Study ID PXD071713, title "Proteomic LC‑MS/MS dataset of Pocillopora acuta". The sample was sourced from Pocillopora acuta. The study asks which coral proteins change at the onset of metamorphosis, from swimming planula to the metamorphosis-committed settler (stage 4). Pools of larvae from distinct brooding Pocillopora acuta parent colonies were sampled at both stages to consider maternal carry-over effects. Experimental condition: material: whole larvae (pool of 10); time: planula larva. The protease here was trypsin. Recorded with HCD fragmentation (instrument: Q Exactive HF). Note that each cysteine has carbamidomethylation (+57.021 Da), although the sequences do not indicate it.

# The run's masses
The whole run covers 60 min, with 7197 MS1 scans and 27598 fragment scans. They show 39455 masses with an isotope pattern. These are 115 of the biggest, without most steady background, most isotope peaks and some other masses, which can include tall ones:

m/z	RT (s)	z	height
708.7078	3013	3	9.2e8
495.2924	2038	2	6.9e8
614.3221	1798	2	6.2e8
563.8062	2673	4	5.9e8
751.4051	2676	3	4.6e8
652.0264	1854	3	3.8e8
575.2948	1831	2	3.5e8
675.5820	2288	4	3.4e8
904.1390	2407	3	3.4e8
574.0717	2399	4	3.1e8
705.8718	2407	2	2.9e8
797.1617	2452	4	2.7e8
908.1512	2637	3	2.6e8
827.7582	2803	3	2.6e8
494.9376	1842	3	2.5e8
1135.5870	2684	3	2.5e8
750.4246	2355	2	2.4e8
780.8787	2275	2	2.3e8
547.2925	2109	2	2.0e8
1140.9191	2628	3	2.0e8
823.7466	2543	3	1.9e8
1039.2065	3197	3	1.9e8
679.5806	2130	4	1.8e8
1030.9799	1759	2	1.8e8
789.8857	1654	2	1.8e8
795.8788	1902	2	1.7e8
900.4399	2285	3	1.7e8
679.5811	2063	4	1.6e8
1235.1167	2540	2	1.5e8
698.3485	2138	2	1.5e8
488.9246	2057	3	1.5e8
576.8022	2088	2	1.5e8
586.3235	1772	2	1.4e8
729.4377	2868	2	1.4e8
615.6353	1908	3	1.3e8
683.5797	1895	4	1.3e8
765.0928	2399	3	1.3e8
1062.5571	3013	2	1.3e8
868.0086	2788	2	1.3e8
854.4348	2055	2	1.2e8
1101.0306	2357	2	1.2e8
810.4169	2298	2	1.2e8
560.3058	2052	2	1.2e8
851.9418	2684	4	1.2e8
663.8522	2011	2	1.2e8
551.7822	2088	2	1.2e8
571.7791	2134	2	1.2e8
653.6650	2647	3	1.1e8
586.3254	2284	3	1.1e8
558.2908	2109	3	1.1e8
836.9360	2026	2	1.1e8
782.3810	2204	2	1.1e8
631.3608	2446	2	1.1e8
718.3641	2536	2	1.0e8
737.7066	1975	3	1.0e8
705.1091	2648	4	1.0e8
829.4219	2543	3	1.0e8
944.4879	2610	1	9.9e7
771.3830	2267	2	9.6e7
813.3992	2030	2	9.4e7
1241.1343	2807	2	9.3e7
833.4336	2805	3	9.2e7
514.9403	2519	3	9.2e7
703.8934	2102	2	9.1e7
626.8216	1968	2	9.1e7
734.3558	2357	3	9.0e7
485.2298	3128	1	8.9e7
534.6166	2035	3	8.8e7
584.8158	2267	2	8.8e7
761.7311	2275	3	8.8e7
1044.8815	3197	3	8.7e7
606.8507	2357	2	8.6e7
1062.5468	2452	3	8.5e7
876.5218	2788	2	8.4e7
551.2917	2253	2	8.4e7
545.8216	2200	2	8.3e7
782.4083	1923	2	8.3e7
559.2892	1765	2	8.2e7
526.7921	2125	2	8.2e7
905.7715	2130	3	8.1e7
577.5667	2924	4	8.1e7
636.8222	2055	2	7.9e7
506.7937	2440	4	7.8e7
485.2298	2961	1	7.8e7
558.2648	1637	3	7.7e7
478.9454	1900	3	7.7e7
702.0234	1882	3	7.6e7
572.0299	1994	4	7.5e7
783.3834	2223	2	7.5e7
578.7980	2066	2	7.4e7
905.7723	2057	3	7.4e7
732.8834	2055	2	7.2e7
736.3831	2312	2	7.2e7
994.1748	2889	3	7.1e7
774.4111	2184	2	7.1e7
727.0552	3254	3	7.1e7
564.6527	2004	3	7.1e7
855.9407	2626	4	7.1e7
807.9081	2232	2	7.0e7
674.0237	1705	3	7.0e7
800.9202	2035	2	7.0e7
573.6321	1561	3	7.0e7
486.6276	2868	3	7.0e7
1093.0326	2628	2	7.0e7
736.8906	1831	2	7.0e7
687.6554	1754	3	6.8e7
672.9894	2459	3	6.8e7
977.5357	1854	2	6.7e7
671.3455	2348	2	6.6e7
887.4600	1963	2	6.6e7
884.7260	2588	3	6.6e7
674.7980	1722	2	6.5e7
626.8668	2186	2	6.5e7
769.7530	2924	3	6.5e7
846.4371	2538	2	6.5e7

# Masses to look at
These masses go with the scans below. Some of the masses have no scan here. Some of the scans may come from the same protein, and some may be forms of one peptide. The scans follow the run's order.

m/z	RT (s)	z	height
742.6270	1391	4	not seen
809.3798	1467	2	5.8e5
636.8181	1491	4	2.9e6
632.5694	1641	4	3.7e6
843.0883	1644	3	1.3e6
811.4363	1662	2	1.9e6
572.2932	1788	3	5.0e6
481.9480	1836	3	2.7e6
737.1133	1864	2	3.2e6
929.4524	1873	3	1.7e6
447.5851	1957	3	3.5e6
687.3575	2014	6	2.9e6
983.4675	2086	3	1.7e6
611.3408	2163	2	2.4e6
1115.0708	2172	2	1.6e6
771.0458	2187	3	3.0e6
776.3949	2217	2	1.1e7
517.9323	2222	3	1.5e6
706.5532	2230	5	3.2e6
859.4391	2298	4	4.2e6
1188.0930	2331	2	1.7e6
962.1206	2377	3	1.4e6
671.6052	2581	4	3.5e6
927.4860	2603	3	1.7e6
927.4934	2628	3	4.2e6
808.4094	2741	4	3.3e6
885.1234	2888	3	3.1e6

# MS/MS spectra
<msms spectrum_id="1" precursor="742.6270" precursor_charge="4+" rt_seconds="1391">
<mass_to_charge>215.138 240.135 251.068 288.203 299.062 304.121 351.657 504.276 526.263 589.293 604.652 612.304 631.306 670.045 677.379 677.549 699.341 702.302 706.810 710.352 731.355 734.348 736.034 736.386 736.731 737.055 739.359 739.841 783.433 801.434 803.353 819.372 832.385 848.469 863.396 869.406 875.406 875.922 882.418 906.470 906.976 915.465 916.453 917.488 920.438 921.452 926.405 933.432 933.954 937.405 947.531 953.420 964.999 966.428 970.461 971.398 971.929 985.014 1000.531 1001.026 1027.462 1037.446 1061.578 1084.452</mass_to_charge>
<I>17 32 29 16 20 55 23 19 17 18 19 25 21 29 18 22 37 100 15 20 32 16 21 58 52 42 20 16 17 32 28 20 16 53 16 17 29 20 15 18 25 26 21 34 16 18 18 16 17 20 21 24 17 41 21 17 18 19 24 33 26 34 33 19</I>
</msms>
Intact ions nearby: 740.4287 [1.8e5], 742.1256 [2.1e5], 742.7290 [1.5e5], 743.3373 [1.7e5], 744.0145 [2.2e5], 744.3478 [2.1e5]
Putative peptide: KTLKPEPVSEKGDGVYTVAYTPEDEGR with an M+2 precursor
Conf.: about even, 60%
Lower-ranked matches: something else (about even, 40%)
From: Calponin-homology (CH) domain-containing protein (PMEA_00004799, A0AAU9WHX4, Pocillopora meandrina), if the peptide is right
Matched peaks:
y6 702.302
y6(2+) 351.657
y7 803.353
y8 966.428
y9 1037.446
y23(3+) 832.385
b15(2+) 783.433
b19(2+) 1000.531
y17-NH3(2+) 920.438
b17-H2O(2+) 906.470
b17-NH3(2+) 906.976
b19(2+) iso1 1001.026

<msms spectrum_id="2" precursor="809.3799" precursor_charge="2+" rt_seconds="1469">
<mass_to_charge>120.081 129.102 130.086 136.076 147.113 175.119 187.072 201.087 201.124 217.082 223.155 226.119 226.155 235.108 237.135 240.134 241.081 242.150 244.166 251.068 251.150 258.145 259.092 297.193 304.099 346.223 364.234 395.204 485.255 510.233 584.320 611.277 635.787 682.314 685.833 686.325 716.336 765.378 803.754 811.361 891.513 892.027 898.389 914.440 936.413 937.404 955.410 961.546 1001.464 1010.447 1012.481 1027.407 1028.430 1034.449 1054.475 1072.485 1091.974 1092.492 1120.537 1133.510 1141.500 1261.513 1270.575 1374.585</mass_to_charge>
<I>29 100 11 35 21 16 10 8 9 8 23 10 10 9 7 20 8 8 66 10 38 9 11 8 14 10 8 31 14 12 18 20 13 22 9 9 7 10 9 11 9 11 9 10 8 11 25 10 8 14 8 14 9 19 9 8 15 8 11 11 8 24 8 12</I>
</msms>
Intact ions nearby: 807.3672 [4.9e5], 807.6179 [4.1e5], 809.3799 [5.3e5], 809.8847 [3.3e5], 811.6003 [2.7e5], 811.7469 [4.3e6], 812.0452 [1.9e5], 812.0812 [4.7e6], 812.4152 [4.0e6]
Putative peptide: YAIHVTCGDEDIPK
Conf.: almost certain, 99%
From: Calponin-homology (CH) domain-containing protein (PMEA_00004799, A0AAU9WHX4, Pocillopora meandrina)
Matched peaks:
y1 147.113
y2 244.166
y6 716.336
y9 1034.449
y10 1133.510
y11 1270.575
y11(2+) 635.787
b2 235.108
b4 485.255
b5 584.320
b11 1261.513
b12 1374.585
y1-H2O 129.102
y1-NH3 130.086
y2-H2O 226.155
imm. Y 136.076

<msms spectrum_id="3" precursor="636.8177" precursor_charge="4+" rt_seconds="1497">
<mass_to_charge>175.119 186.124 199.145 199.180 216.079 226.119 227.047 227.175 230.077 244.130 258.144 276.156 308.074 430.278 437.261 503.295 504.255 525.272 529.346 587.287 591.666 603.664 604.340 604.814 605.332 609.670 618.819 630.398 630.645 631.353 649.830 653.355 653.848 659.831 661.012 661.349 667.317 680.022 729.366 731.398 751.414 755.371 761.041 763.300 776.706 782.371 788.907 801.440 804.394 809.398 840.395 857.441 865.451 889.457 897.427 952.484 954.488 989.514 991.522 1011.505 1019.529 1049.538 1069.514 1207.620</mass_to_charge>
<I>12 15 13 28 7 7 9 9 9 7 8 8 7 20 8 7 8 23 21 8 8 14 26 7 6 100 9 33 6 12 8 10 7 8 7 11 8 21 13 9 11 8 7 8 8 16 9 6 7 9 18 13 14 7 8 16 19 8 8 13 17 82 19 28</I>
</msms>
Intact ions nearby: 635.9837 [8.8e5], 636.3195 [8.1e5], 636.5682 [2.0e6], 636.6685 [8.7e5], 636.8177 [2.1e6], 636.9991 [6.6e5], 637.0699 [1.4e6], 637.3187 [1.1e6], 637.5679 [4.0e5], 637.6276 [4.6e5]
Putative peptide: VVCM(ox)GPGLHDGVAGKPSNFTINTR with an M+1 precursor
Conf.: highly likely, 90%
Lower-ranked matches: VVCMGP(ox)GLHDGVAGKPSNFTINTR with an M+1 precursor (less likely, 10%)
From: Calponin-homology (CH) domain-containing protein (PMEA_00004799, A0AAU9WHX4, Pocillopora meandrina)
Matched peaks, taking the likeliest candidate:
y1 175.119
y4 503.295
y5 604.340
y6 751.414
y7 865.451
y8 952.484
y9 1049.538
y9(2+) 525.272
y12(2+) 653.355
y14(2+) 731.398
y15(2+) 788.907
y16(2+) 857.441
y19(3+) 661.012
y20(2+) 1019.529
y20(3+) 680.022
y22(3+) 782.371
b2 199.145
y19(3+) iso1 661.349

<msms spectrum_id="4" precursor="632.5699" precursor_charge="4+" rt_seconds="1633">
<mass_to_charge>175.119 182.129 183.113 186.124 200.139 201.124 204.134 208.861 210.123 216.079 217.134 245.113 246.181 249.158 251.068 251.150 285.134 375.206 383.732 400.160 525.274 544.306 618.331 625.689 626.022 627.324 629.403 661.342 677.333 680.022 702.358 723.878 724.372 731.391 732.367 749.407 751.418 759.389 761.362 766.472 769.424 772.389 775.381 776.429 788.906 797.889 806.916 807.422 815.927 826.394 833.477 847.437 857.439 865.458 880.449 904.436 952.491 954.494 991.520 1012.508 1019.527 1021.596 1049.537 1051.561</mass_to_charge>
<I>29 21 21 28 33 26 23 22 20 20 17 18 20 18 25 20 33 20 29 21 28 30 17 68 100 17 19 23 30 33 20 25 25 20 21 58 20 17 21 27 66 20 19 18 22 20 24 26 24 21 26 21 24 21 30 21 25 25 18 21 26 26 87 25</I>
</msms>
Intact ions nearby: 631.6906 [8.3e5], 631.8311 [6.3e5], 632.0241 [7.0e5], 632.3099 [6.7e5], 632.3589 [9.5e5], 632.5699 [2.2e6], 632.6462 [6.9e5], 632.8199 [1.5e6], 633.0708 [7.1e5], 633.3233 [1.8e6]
Putative peptide: VVCMGPGLHDGVAGKPSNFTINTR
Conf.: highly likely, 90%
From: Calponin-homology (CH) domain-containing protein (PMEA_00004799, A0AAU9WHX4, Pocillopora meandrina)
Matched peaks:
y1 175.119
y6 751.418
y7 865.458
y8 952.491
y9 1049.537
y9(2+) 525.274
y14(2+) 731.391
y15(2+) 788.906
y16(2+) 857.439
y20(2+) 1019.527
y20(3+) 680.022
y7-H2O 847.437

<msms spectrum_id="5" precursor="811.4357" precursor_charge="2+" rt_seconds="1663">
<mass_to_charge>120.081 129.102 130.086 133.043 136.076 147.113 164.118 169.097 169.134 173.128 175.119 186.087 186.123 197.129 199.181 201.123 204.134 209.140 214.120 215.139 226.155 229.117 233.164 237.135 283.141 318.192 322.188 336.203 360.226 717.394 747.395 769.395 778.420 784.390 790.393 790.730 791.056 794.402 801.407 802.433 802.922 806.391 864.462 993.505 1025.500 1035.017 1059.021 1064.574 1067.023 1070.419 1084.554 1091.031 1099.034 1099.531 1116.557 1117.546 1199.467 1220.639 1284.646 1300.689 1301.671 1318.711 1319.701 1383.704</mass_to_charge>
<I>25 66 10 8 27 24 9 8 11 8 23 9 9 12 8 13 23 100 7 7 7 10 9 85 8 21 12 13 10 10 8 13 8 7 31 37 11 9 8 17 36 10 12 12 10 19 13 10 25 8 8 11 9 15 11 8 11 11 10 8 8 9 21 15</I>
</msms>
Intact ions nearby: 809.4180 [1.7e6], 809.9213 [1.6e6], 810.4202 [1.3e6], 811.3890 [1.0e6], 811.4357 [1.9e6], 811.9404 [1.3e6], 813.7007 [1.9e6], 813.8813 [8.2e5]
Putative peptide: KPANFTVFTQGAGVGK
Conf.: almost certain, 99%
From: Calponin-homology (CH) domain-containing protein (PMEA_00004799, A0AAU9WHX4, Pocillopora meandrina)
Matched peaks:
y1 147.113
y2 204.134
y4 360.226
y8 717.394
y9 864.462
y11 1064.574
y15(2+) 747.395
b2 226.155
y1-H2O 129.102
y1-NH3 130.086
y2-H2O 186.123
b13-H2O 1301.671
precursor-H2O(2+) 802.433
precursor-NH3(2+) 802.922
imm. F 120.081

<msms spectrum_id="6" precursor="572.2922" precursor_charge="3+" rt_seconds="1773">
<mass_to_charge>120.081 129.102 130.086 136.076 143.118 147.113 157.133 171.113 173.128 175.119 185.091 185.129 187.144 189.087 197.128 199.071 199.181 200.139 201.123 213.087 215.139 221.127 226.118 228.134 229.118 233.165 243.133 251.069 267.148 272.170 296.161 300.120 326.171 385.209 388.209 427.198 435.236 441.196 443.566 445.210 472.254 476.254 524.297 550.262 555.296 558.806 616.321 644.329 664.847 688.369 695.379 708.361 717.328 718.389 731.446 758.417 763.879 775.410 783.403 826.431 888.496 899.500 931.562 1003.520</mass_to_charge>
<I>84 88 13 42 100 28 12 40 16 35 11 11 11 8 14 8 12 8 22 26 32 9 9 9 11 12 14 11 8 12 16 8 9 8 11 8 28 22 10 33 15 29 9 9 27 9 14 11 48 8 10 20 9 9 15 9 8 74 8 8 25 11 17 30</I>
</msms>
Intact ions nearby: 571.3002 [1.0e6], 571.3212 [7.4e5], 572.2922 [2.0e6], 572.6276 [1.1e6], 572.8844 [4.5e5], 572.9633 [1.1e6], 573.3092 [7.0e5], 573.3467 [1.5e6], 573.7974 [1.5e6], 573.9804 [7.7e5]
Putative peptide: GLESPDIDLPKDYPR
Conf.: almost certain, 99%
From: Calponin-homology (CH) domain-containing protein (PMEA_00004799, A0AAU9WHX4, Pocillopora meandrina)
Matched peaks:
y1 175.119
y2 272.170
y3 435.236
y4 550.262
y6 775.410
y6(2+) 388.209
y7 888.496
y8 1003.520
y9(2+) 558.806
y10(2+) 616.321
y11(2+) 664.847
y12(2+) 708.361
b2 171.113
y13-H2O(2+) 763.879
a2 143.118
SPD internal 300.120
PDI internal 326.171
PDID internal 441.196
imm. Y 136.076

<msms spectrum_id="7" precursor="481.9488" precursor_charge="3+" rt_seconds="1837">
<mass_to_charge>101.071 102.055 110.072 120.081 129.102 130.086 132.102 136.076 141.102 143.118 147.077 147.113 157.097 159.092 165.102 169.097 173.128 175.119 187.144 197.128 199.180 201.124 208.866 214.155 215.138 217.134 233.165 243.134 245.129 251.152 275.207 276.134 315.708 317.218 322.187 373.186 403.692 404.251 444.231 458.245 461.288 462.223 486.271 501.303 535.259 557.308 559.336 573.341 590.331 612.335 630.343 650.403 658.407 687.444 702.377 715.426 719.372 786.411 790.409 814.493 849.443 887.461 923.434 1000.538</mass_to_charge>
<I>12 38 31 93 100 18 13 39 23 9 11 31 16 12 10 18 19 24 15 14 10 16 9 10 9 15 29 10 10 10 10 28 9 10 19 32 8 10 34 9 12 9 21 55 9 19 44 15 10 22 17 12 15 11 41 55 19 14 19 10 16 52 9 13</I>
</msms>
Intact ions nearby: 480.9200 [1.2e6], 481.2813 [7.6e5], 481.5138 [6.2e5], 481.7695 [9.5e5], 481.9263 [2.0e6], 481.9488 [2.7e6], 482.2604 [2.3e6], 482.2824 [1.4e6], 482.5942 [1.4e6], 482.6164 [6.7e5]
Putative peptide: VRVFGVGVEPSGLK
Conf.: almost certain, 99%
From: Calponin-homology (CH) domain-containing protein (PMEA_00004799, A0AAU9WHX4, Pocillopora meandrina)
Matched peaks:
y1 147.113
y3 317.218
y4 404.251
y5 501.303
y6 630.343
b5 559.336
b6 658.407
b7 715.426
b8 814.493
y1-H2O 129.102
y1-NH3 130.086
y6-H2O 612.335
b2-NH3(2+) 120.081
imm. E 102.055
Looks chimeric with: APFQLPAEEWKK [z=3] - b2 169.097, y2 275.207, y3 461.288, b5 557.308, y4 590.331, y5 719.372, y6 790.409, y7 887.461

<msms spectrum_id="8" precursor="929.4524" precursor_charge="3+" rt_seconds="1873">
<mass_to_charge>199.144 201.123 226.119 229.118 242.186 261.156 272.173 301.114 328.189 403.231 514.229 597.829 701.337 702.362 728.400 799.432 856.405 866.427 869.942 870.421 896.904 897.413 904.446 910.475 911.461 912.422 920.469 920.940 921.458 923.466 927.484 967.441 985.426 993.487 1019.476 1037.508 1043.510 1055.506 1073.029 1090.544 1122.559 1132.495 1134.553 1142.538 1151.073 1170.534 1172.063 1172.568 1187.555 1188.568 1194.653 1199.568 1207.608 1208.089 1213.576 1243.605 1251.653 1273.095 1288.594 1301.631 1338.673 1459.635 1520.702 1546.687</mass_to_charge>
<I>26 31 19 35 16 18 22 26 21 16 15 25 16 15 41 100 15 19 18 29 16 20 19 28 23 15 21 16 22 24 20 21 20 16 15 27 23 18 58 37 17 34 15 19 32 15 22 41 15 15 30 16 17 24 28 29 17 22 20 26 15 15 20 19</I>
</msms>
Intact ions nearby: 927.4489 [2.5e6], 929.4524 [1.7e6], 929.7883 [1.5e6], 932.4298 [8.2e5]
Putative peptide: VEVGQDLDASQAYASGPGLQPEGIQAGK with an M+1 precursor
Conf.: highly likely, 85%
Lower-ranked matches: VEVGQDLDASQ(deam)AYASGPGLQPEGIQAGK (less likely, 5%)
From: Calponin-homology (CH) domain-containing protein (PMEA_00004799, A0AAU9WHX4, Pocillopora meandrina)
Matched peaks, taking the likeliest candidate:
y4 403.231
y8 799.432
y9 927.484
y12 1194.653
y12(2+) 597.829
y13 1251.653
b2 229.118
b3 328.189
b8 856.405
b11 1142.538
b12 1213.576
y9-NH3 910.475
y19-NH3(2+) 921.458
a2 201.123
precursor-NH3(3+) 923.466
GQD internal 301.114

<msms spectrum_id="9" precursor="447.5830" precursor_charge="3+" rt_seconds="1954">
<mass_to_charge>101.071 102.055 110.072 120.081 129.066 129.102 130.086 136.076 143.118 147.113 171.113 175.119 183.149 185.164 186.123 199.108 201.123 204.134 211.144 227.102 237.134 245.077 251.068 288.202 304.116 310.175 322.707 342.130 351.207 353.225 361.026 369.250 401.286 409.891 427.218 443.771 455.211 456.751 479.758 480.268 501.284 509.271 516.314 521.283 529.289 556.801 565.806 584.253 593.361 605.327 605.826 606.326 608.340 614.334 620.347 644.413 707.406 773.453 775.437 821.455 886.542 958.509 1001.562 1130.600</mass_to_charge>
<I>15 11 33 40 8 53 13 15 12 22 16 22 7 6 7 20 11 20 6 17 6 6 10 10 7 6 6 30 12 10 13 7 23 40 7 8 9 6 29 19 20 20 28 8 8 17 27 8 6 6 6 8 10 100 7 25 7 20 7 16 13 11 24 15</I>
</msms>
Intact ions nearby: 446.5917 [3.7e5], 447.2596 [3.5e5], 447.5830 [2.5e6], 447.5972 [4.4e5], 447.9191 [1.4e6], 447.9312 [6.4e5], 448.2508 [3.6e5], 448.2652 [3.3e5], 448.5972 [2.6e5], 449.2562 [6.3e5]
Putative peptide: LPEDLEKDLLR
Conf.: highly likely, 90%
From: Calponin-homology (CH) domain-containing protein (PMEA_00004799, A0AAU9WHX4, Pocillopora meandrina)
Matched peaks:
y1 175.119
y2 288.202
y3 401.286
y4 516.314
y5 644.413
y5(2+) 322.707
y6 773.453
y7 886.542
y7(2+) 443.771
y8 1001.562
y8(2+) 501.284
y9 1130.600
y9(2+) 565.806
y10(2+) 614.334
y10(3+) 409.891
b2 211.144
b4 455.211
y9-H2O(2+) 556.801
y10-H2O(2+) 605.327
y10-NH3(2+) 605.826
a2 183.149
a4 427.218
PED internal 342.130
PEDLE internal 584.253
imm. E 102.055
y10-NH3(2+) iso1 606.326
Looks chimeric with: LGLVHNVVSAFGK [z=3] - y1 147.113, b2 171.113, y2 204.134, y5 509.271, y6 608.340, y7 707.406, y8 821.455, y9 958.509

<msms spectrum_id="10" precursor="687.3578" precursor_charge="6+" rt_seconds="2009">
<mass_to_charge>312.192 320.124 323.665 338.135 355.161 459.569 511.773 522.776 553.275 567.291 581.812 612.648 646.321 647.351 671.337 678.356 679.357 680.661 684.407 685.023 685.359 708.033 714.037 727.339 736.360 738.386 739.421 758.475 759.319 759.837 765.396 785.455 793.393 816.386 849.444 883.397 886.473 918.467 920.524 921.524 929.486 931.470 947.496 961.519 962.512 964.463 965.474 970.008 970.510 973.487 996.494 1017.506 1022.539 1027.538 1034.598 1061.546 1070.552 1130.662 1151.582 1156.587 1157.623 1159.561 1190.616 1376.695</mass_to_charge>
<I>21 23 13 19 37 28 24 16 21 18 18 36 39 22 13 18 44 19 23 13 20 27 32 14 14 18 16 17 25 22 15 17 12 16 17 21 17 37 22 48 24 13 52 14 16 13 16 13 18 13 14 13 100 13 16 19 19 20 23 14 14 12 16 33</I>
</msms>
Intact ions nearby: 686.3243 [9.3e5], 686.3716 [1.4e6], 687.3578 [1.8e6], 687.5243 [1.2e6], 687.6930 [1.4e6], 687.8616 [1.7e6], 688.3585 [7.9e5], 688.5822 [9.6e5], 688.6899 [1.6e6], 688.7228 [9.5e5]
Putative peptide: RPNSTKEEPLKLEITSDNSLGVSFVPQEPGEHQISVR with an M+1 precursor
Conf.: about even, 45%
Lower-ranked matches: RPN(deam)STKEEPLKLEITSDNSLGVSFVPQEPGEHQISVR (less likely, 10%); something else (about even, 45%)
From: Calponin-homology (CH) domain-containing protein (PMEA_00004799, A0AAU9WHX4, Pocillopora meandrina), if the peptide is right
Matched peaks, taking the likeliest candidate:
y6 739.421
y9 1022.539
y9(2+) 511.773
y10 1151.582
y12 1376.695
y12(3+) 459.569
y13(2+) 738.386
b17(2+) 970.008
b18(3+) 685.023
b19(2+) 1070.552
b19(3+) 714.037
y10-H2O(2+) 567.291
b19-H2O(2+) 1061.546
PQE internal 355.161
b18(3+) iso1 685.359
b17(2+) iso1 970.510

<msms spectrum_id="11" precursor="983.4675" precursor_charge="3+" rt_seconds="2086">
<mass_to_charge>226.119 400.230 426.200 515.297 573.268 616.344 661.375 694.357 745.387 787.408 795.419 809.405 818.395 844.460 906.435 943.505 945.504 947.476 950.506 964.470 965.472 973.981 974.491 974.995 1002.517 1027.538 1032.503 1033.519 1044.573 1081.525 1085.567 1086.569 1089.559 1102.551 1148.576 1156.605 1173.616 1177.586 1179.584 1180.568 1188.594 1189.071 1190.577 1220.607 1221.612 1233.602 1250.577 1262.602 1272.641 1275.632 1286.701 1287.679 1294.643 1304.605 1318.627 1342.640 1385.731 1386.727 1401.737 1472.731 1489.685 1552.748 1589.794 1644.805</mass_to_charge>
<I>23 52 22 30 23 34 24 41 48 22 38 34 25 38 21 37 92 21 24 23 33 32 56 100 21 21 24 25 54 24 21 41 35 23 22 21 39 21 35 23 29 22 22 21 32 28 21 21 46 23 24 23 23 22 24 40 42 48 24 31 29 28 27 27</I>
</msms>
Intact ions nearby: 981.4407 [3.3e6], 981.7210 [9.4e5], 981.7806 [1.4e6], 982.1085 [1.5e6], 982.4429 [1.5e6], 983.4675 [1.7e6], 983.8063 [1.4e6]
Putative peptide: APQEFTIDTTEAGDADLEVTVETPDRK
Conf.: almost certain, 99%
From: Calponin-homology (CH) domain-containing protein (PMEA_00004799, A0AAU9WHX4, Pocillopora meandrina)
Matched peaks:
y4 515.297
y5 616.344
y6 745.387
y7 844.460
y8 945.504
y9 1044.573
y10 1173.616
y11 1286.701
y12 1401.737
y15 1644.805
y20(2+) 1081.525
y22(2+) 1188.594
b4 426.200
b5 573.268
b7 787.408
b12 1304.605
y3-H2O 400.230
y9-NH3 1027.538
y18-H2O(2+) 964.470
y22-H2O(2+) 1179.584

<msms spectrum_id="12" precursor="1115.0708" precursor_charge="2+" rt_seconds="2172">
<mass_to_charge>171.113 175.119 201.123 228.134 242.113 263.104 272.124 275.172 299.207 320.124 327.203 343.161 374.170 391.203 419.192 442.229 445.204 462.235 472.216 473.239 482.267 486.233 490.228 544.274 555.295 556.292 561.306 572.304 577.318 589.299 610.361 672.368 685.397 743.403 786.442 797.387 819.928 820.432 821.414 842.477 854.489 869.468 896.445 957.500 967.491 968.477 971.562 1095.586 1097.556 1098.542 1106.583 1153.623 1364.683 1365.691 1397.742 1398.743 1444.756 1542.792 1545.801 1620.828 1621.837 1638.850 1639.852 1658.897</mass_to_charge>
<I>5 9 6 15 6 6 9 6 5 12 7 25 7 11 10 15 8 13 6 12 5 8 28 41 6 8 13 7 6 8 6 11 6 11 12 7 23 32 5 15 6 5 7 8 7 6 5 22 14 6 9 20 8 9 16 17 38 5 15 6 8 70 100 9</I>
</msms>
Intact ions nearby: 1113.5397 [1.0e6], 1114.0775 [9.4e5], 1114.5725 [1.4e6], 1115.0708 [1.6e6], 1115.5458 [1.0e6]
Putative peptide: FDGVAVPGSPFPVDVAKPGDAGK with an M+2 precursor
Conf.: almost certain, 99%
From: Calponin-homology (CH) domain-containing protein (PMEA_00004799, A0AAU9WHX4, Pocillopora meandrina)
Matched peaks:
y3 275.172
y6 544.274
y7 672.368
y8 743.403
y9 842.477
y10 957.500
y12 1153.623
y12(2+) 577.318
y14 1397.742
y17 1638.850
y17(2+) 819.928
y18(2+) 869.468
b2 263.104
b3 320.124
b4 419.192
b5 490.228
b6 589.299
y17-H2O 1620.828
y17-NH3 1621.837
b5-H2O 472.216
b20-NH3(2+) 968.477
a5 462.235
a6 561.306
GVA internal 228.134
PGS internal 242.113
DGV internal 272.124
VAK internal 299.207
GVAV internal 327.203
DGVA internal 343.161
PGSPF internal 486.233
PVDVAK internal 610.361
y17(2+) iso1 820.432
y14 iso1 1398.743
y17 iso1 1639.852

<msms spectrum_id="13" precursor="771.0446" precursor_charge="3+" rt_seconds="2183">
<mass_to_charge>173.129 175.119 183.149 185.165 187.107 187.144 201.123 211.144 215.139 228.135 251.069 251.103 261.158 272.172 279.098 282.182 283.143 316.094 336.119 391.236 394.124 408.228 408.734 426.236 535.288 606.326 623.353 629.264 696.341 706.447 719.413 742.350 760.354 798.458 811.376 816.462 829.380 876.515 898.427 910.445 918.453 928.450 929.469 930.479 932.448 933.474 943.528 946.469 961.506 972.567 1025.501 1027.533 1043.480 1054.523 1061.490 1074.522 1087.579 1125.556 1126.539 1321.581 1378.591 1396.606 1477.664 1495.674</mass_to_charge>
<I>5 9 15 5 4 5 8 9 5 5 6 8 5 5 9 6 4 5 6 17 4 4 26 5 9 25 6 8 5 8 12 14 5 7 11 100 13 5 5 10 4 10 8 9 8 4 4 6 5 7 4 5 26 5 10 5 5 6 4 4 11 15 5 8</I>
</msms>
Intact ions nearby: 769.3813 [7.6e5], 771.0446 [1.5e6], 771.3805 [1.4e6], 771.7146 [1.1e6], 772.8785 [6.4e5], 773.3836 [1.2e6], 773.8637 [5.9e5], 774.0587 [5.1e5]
Putative peptide: EPGPHELSVDYDGVPLAGSPFK
Conf.: almost certain, 99%
From: Calponin-homology (CH) domain-containing protein (PMEA_00004799, A0AAU9WHX4, Pocillopora meandrina)
Matched peaks:
y3 391.236
y5 535.288
y6 606.326
y7 719.413
y8 816.462
y8(2+) 408.734
y10 972.567
y11 1087.579
b7 760.354
b9 946.469
b10 1061.490
b13 1396.606
b14 1495.674
y8-H2O 798.458
b6-H2O 629.264
b7-H2O 742.350
b8-H2O 829.380
b9-H2O 928.450
b10-H2O 1043.480
b12-H2O 1321.581
b13-H2O 1378.591
b14-H2O 1477.664
LS-CO internal 173.129
PL-CO internal 183.149
SV internal 187.107
LS internal 201.123
PL internal 211.144
DY-CO internal 251.103
DY internal 279.098
PLA internal 282.182
YDG internal 336.119
DYD internal 394.124
PLAGS internal 426.236

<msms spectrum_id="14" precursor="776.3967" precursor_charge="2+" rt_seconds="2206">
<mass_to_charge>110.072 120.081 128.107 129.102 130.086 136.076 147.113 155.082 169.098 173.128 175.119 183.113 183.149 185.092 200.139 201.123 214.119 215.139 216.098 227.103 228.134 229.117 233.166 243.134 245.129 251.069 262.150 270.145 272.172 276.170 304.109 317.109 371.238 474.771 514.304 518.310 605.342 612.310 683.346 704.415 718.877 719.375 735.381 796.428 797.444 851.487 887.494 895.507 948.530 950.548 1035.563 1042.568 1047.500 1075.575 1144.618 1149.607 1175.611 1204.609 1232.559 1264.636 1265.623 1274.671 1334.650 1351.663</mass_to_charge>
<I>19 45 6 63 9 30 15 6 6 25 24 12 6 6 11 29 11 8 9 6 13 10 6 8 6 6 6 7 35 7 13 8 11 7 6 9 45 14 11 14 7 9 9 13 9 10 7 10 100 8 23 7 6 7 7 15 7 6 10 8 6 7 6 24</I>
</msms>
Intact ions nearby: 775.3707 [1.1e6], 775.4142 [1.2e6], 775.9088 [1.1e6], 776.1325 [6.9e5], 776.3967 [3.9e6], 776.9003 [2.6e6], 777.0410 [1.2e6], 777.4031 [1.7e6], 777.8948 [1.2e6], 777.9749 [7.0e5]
Putative peptide: VTSDNSPFVSFVPR
Conf.: almost certain, 99%
From: Calponin-homology (CH) domain-containing protein (PMEA_00004799, A0AAU9WHX4, Pocillopora meandrina)
Matched peaks:
y1 175.119
y2 272.172
y3 371.238
y4 518.310
y5 605.342
y6 704.415
y7 851.487
y8 948.530
y8(2+) 474.771
y9 1035.563
y10 1149.607
y11 1264.636
y12 1351.663
b2 201.123
y12-NH3 1334.650
b2-H2O 183.113
b3-H2O 270.145
a2 173.128
SP internal 185.092
PF internal 245.129
SDN internal 317.109
imm. F 120.081

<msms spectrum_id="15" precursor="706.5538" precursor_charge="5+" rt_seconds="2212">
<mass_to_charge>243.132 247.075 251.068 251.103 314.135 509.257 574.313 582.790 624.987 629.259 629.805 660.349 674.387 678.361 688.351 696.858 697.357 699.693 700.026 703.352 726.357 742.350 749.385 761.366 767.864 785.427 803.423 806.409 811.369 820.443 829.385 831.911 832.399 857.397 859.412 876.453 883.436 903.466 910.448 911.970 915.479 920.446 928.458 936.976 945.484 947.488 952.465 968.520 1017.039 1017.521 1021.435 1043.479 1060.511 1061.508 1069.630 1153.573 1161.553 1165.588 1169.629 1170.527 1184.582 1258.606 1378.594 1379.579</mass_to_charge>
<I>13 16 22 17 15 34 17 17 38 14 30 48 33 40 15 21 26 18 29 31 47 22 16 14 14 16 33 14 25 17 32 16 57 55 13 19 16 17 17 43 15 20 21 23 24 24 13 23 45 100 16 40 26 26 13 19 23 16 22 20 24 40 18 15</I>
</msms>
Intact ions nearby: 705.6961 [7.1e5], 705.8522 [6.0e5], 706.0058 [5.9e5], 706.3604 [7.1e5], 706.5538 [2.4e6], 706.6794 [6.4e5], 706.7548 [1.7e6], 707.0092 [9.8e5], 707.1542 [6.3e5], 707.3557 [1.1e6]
Putative peptide: EPGPHELSVDYDGVPLAGSPFKFDAVEGGADKVK with an M+1 precursor
Conf.: about even, 60%
Lower-ranked matches: something else (about even, 40%)
From: Calponin-homology (CH) domain-containing protein (PMEA_00004799, A0AAU9WHX4, Pocillopora meandrina), if the peptide is right
Matched peaks:
y7 674.387
y8 803.423
y17(2+) 876.453
y18(2+) 911.970
y19(2+) 968.520
y20(2+) 1017.039
y20(3+) 678.361
y8-H2O 785.427
y18-NH3(2+) 903.466
b6-H2O 629.259
b7-H2O 742.350
b8-H2O 829.385
b9-H2O 928.458
b10-H2O 1043.479
b13-H2O 1378.594

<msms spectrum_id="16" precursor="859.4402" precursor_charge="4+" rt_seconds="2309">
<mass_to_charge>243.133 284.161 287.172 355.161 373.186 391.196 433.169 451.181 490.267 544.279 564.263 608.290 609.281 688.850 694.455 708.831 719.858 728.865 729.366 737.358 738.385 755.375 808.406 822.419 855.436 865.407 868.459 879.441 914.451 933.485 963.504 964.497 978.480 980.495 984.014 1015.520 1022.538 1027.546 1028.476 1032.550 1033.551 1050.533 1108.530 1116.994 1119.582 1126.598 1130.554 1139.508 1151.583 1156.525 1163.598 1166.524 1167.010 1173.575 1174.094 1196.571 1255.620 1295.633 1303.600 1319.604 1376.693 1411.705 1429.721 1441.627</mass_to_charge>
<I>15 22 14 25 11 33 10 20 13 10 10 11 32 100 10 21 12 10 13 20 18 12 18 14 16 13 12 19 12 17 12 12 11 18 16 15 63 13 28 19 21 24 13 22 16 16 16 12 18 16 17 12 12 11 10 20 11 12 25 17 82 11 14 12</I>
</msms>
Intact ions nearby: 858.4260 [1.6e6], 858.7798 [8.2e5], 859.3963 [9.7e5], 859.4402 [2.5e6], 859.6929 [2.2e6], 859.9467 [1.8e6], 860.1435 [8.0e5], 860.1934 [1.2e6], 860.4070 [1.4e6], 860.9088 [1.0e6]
Putative peptide: EEPLKLEITSDNSLGVSFVPQEPGEHQISVR
Conf.: highly likely, 90%
From: Calponin-homology (CH) domain-containing protein (PMEA_00004799, A0AAU9WHX4, Pocillopora meandrina)
Matched peaks:
y7 868.459
y9 1022.538
y10 1151.583
y12 1376.693
y12(2+) 688.850
y13(2+) 738.385
y15(2+) 855.436
y17(2+) 933.485
y19(2+) 1033.551
b13(2+) 728.865
b18(2+) 980.495
b7-NH3 822.419
b13-H2O(2+) 719.858
PQE internal 355.161
GVSF internal 391.196
PLKLEI internal 694.455
b13(2+) iso1 729.366

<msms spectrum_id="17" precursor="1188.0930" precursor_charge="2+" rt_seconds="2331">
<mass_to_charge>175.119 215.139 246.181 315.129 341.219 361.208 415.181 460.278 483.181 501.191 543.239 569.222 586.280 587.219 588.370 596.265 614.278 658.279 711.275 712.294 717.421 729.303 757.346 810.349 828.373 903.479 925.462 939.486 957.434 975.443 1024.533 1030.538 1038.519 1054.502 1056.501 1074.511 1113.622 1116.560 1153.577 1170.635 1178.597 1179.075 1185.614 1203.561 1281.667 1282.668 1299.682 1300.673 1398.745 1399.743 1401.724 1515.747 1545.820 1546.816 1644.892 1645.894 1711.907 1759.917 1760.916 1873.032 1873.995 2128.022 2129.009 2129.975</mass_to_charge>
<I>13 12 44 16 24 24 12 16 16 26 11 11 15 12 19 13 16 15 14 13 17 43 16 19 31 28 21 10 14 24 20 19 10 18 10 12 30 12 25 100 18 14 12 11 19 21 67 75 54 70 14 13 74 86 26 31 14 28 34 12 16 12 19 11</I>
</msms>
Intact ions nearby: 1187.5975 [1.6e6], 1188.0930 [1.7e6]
Putative peptide: AAGDGELDVFVEGPLGEEKVDVK with an M+2 precursor
Conf.: almost certain, 99%
From: Calponin-homology (CH) domain-containing protein (PMEA_00004799, A0AAU9WHX4, Pocillopora meandrina)
Matched peaks:
y2 246.181
y3 361.208
y4 460.278
y5 588.370
y6 717.421
y8 903.479
y10 1113.622
y11 1170.635
y12 1299.682
y13 1398.745
y14 1545.820
y15 1644.892
y16 1759.917
b4 315.129
b6 501.191
b7 614.278
b8 729.303
b9 828.373
b10 975.443
b11 1074.511
b12 1203.561
b21 2128.022
y12-H2O 1281.667
y12-NH3 1282.668
b6-H2O 483.181
b7-H2O 596.265
b10-H2O 957.434
b11-H2O 1056.501
a7 586.280
precursor-NH3(2+) 1178.597
DGEL internal 415.181
y13 iso1 1399.743
y14 iso1 1546.816
y15 iso1 1645.894
y16 iso1 1760.916
b21 iso1 2129.009

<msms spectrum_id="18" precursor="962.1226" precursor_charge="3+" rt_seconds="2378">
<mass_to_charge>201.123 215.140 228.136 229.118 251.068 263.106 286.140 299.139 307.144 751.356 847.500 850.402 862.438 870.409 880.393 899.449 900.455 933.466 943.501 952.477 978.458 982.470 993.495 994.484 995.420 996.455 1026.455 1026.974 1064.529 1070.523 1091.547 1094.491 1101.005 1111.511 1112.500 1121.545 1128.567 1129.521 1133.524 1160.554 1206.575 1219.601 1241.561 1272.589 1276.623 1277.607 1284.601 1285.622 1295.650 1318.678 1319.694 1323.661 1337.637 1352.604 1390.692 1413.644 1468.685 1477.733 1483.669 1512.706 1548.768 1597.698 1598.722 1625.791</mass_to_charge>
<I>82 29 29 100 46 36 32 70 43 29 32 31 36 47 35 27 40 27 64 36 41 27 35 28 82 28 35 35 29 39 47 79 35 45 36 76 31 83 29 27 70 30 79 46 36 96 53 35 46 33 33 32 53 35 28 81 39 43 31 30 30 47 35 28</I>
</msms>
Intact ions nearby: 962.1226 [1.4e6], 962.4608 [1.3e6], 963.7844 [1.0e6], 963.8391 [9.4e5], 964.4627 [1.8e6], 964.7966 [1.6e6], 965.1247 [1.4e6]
Putative peptide: VEIDGLGPDDTFLVGKENDFTVDCTK
Conf.: highly likely, 90%
From: Calponin-homology (CH) domain-containing protein (PMEA_00004799, A0AAU9WHX4, Pocillopora meandrina)
Matched peaks:
y7 870.409
y12 1413.644
y13 1512.706
y14 1625.791
y19(2+) 1101.005
y20(2+) 1129.521
b2 229.118
b11 1112.500
b11-H2O 1094.491
b12-H2O 1241.561
a2 201.123
GLG internal 228.136
IDG internal 286.140
Looks chimeric with: VFEASLADLQNDEVAFR [z=2] - y7 850.402, y9 1091.547, y10 1206.575, y12 1390.692, y13 1477.733, y14 1548.768

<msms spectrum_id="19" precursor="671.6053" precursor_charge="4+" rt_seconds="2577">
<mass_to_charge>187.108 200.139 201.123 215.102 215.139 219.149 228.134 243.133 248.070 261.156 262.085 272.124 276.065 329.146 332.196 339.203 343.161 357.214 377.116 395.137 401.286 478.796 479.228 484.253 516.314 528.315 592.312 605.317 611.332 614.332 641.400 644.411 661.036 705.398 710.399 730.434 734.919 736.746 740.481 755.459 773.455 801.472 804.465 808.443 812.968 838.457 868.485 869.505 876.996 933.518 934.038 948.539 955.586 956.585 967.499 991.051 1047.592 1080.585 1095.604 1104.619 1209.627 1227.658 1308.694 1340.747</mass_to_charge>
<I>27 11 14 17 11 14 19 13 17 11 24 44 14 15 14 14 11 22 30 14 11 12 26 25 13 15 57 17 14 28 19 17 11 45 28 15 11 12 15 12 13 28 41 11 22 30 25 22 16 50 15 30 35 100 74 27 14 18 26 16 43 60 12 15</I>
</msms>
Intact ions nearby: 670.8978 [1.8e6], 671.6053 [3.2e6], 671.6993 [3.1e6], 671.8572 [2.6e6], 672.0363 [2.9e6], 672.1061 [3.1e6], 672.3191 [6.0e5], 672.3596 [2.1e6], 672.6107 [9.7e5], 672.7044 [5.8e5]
Against scan 9, this peptide measures about 1342.66 Da heavier. Recurring here: scan 9's y3, y4, y5, y6 and y10(2+).
Putative peptide: TCDVNLDIQGVKLPEDLEKDLLR
Conf.: almost certain, 99%
From: Calponin-homology (CH) domain-containing protein (PMEA_00004799, A0AAU9WHX4, Pocillopora meandrina)
Matched peaks:
y3 401.286
y4 516.314
y5 644.411
y6 773.455
y10 1227.658
y10(2+) 614.332
y11 1340.747
y12(2+) 734.919
y14(2+) 812.968
y15(2+) 876.996
y17(2+) 991.051
y17(3+) 661.036
y18(2+) 1047.592
y19(2+) 1104.619
y19(3+) 736.746
b2 262.085
b3 377.116
y7-NH3 869.505
y15-NH3(2+) 868.485
y19-H2O(2+) 1095.604
DVN internal 329.146
NLD internal 343.161
KDL internal 357.214
Looks chimeric with: FVIHNVQELEVLLM(ox)ANK [z=3] - y2 261.156, y3 332.196, y4 479.228, y5 592.312, b5 611.332, y6 705.398, b6 710.399, y7 804.465, b7 838.457, b8 967.499, b9 1080.585, b10 1209.627, b11 1308.694

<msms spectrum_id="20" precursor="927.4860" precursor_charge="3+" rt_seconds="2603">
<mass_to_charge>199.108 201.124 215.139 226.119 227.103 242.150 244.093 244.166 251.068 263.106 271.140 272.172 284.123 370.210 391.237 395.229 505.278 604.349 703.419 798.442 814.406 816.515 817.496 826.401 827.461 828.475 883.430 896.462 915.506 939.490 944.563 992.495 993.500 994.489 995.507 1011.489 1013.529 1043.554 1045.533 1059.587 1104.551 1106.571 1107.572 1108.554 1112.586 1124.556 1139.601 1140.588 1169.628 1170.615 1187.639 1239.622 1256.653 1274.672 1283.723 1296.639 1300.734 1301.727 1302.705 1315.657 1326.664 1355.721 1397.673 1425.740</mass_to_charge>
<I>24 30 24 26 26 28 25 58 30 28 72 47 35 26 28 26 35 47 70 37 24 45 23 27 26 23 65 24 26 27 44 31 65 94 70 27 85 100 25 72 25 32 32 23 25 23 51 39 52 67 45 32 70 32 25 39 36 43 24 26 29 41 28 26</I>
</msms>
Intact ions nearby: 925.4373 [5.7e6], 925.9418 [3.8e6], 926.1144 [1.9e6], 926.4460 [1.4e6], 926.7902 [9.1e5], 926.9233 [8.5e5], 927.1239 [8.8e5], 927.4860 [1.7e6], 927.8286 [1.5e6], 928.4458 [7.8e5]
Putative peptide: KVYAEGPGLQPEGVVSGVGAEFTIFTK
Conf.: highly likely, 90%
From: Calponin-homology (CH) domain-containing protein (PMEA_00004799, A0AAU9WHX4, Pocillopora meandrina)
Matched peaks:
y3 395.229
y9 1013.529
y10 1112.586
y11 1169.628
y12 1256.653
y13 1355.721
b3 391.237
b9 915.506
b10 1043.554
b11 1140.588
b13 1326.664
b14 1425.740
y6-NH3(2+) 370.210
y8-NH3 939.490
y9-H2O 995.507
y12-NH3 1239.622
EGP internal 284.123

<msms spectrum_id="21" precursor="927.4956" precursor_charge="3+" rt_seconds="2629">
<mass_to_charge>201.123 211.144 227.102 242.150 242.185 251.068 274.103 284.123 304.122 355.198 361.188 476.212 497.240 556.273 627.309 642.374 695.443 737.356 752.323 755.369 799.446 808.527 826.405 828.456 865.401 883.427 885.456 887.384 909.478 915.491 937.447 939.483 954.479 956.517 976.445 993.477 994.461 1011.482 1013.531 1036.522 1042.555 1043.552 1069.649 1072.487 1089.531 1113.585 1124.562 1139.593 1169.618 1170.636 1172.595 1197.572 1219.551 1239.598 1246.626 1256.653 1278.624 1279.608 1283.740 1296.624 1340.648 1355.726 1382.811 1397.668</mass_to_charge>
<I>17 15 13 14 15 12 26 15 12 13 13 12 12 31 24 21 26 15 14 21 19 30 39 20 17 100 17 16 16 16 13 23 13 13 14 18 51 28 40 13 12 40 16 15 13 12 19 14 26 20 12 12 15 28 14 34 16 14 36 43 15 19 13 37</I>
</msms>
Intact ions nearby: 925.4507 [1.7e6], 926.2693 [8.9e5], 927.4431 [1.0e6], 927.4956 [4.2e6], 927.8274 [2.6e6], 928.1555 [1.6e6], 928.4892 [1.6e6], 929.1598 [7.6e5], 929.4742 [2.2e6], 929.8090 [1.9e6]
The same precursor as scan 20 and at about the same time. Shared peaks include scan 20's b9, b10, y9, y11, y12 and y13.
Putative peptide: KVYAEGPGLQPEGVVSGVGAEFTIFTK
Conf.: highly likely, 90%
From: Calponin-homology (CH) domain-containing protein (PMEA_00004799, A0AAU9WHX4, Pocillopora meandrina)
Matched peaks:
y8 956.517
y9 1013.531
y11 1169.618
y12 1256.653
y13 1355.726
b9 915.491
b10 1043.552
y8-NH3 939.483
b2-NH3 211.144
EGP internal 284.123

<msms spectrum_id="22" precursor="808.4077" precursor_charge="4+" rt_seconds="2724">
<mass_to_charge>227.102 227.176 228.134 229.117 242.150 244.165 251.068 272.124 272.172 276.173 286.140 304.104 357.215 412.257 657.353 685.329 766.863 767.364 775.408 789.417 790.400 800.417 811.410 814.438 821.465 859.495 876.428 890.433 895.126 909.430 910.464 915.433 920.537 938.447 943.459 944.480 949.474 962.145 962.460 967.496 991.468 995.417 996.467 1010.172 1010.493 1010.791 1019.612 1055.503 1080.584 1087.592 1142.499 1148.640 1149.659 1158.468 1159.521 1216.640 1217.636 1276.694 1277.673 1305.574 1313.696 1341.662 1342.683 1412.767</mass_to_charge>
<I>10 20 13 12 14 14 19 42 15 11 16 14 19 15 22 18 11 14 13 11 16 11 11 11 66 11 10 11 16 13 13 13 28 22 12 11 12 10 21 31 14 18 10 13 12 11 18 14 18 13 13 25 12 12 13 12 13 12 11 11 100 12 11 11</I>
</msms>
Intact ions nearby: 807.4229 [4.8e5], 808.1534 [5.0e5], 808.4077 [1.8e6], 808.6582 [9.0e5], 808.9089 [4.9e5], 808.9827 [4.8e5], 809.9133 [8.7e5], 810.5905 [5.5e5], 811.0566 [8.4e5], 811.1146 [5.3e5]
Putative peptide: VGDIYPVGHTCDLDFKVPEDINDLVGTLK with an M+1 precursor
Conf.: highly likely, 90%
From: Calponin-homology (CH) domain-containing protein (PMEA_00004799, A0AAU9WHX4, Pocillopora meandrina)
Matched peaks:
y8 859.495
y10 1087.592
y11 1216.640
y12 1313.696
y12(2+) 657.353
y13 1412.767
y24(2+) 1341.662
b3 272.124
b16(2+) 909.430
GDI internal 286.140
y11 iso1 1217.636

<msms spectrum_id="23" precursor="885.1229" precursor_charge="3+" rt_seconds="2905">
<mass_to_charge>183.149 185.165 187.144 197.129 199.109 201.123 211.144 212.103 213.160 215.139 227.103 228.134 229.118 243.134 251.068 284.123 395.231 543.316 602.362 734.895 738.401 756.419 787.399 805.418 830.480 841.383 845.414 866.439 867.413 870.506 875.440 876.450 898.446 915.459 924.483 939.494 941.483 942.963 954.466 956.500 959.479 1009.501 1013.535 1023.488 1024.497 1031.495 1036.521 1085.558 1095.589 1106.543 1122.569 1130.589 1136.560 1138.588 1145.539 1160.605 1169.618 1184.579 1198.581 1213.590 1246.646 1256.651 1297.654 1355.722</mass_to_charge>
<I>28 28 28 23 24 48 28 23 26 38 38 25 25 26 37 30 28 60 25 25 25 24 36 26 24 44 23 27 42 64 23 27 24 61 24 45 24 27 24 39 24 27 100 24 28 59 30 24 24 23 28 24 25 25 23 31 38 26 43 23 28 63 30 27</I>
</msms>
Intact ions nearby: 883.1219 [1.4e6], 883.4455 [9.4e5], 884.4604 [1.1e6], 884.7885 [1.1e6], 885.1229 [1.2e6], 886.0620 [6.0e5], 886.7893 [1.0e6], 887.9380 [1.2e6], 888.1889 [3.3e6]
Putative peptide: VYAEGPGLQPEGVVSGVGAEFTIFTK with an M+1 precursor
Conf.: highly likely, 90%
From: Calponin-homology (CH) domain-containing protein (PMEA_00004799, A0AAU9WHX4, Pocillopora meandrina)
Matched peaks:
y3 395.231
y6 756.419
y8 956.500
y9 1013.535
y11 1169.618
y12 1256.651
y13 1355.722
y22(2+) 1095.589
b8 787.399
b9 915.459
b12 1198.581
b13 1297.654
y8-NH3 939.494
y18-H2O(2+) 924.483
b9-NH3 898.446
GPG internal 212.103
VGA internal 228.134
EGP internal 284.123

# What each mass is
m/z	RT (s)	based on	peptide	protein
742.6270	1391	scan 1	KTLKPEPVSEKGDGVYTVAYTPEDEGR with an M+2 precursor (uncertain)	Calponin-homology (CH) domain-containing protein (A0AAU9WHX4), if the peptide is right
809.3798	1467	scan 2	YAIHVTCGDEDIPK	Calponin-homology (CH) domain-containing protein (A0AAU9WHX4)
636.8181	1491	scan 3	VVCM(ox)GPGLHDGVAGKPSNFTINTR with an M+1 precursor (site uncertain)	Calponin-homology (CH) domain-containing protein (A0AAU9WHX4)
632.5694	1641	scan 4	VVCMGPGLHDGVAGKPSNFTINTR	Calponin-homology (CH) domain-containing protein (A0AAU9WHX4)
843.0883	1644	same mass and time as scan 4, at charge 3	VVCMGPGLHDGVAGKPSNFTINTR	Calponin-homology (CH) domain-containing protein (A0AAU9WHX4)
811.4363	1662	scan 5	KPANFTVFTQGAGVGK	Calponin-homology (CH) domain-containing protein (A0AAU9WHX4)
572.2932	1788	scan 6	GLESPDIDLPKDYPR	Calponin-homology (CH) domain-containing protein (A0AAU9WHX4)
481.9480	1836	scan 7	VRVFGVGVEPSGLK	Calponin-homology (CH) domain-containing protein (A0AAU9WHX4)
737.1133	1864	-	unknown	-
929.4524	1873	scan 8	VEVGQDLDASQAYASGPGLQPEGIQAGK with an M+1 precursor	Calponin-homology (CH) domain-containing protein (A0AAU9WHX4)
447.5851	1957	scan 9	LPEDLEKDLLR	Calponin-homology (CH) domain-containing protein (A0AAU9WHX4)
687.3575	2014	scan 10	RPNSTKEEPLKLEITSDNSLGVSFVPQEPGEHQISVR with an M+1 precursor (only a guess)	Calponin-homology (CH) domain-containing protein (A0AAU9WHX4), if the peptide is right
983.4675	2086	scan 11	APQEFTIDTTEAGDADLEVTVETPDRK	Calponin-homology (CH) domain-containing protein (A0AAU9WHX4)
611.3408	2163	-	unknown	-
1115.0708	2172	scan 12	FDGVAVPGSPFPVDVAKPGDAGK with an M+2 precursor	Calponin-homology (CH) domain-containing protein (A0AAU9WHX4)
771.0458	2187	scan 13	EPGPHELSVDYDGVPLAGSPFK	Calponin-homology (CH) domain-containing protein (A0AAU9WHX4)
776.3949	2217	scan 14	VTSDNSPFVSFVPR	Calponin-homology (CH) domain-containing protein (A0AAU9WHX4)
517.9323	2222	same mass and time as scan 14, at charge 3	VTSDNSPFVSFVPR	Calponin-homology (CH) domain-containing protein (A0AAU9WHX4)
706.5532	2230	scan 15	EPGPHELSVDYDGVPLAGSPFKFDAVEGGADKVK with an M+1 precursor (uncertain)	Calponin-homology (CH) domain-containing protein (A0AAU9WHX4), if the peptide is right
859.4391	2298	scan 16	EEPLKLEITSDNSLGVSFVPQEPGEHQISVR	Calponin-homology (CH) domain-containing protein (A0AAU9WHX4)
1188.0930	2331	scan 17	AAGDGELDVFVEGPLGEEKVDVK with an M+2 precursor	Calponin-homology (CH) domain-containing protein (A0AAU9WHX4)
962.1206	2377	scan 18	VEIDGLGPDDTFLVGKENDFTVDCTK	Calponin-homology (CH) domain-containing protein (A0AAU9WHX4)
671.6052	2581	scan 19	TCDVNLDIQGVKLPEDLEKDLLR	Calponin-homology (CH) domain-containing protein (A0AAU9WHX4)
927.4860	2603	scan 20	KVYAEGPGLQPEGVVSGVGAEFTIFTK	Calponin-homology (CH) domain-containing protein (A0AAU9WHX4)
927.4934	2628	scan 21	KVYAEGPGLQPEGVVSGVGAEFTIFTK	Calponin-homology (CH) domain-containing protein (A0AAU9WHX4)
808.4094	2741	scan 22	VGDIYPVGHTCDLDFKVPEDINDLVGTLK with an M+1 precursor	Calponin-homology (CH) domain-containing protein (A0AAU9WHX4)
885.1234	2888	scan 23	VYAEGPGLQPEGVVSGVGAEFTIFTK with an M+1 precursor	Calponin-homology (CH) domain-containing protein (A0AAU9WHX4)

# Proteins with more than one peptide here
- Scans 2, 3, 4, 5, 6, 7, 8, 9, 11, 12, 13, 14, 16, 17, 18, 19, 20, 21, 22 and 23: 18 peptides of Calponin-homology (CH) domain-containing protein (PMEA_00004799, A0AAU9WHX4, Pocillopora meandrina). These scans cover residues 460-475, 530-557, 642-655, 668-690, 802-815, 830-856, 1191-1213, 1419-1445, 1597-1622, 1759-1780, 1977-2005, 2166-2180, 2254-2276, 2287-2317, 2387-2400 and 2526-2549 of its 3118 residues. Scans 1, 10 and 15 may belong here too.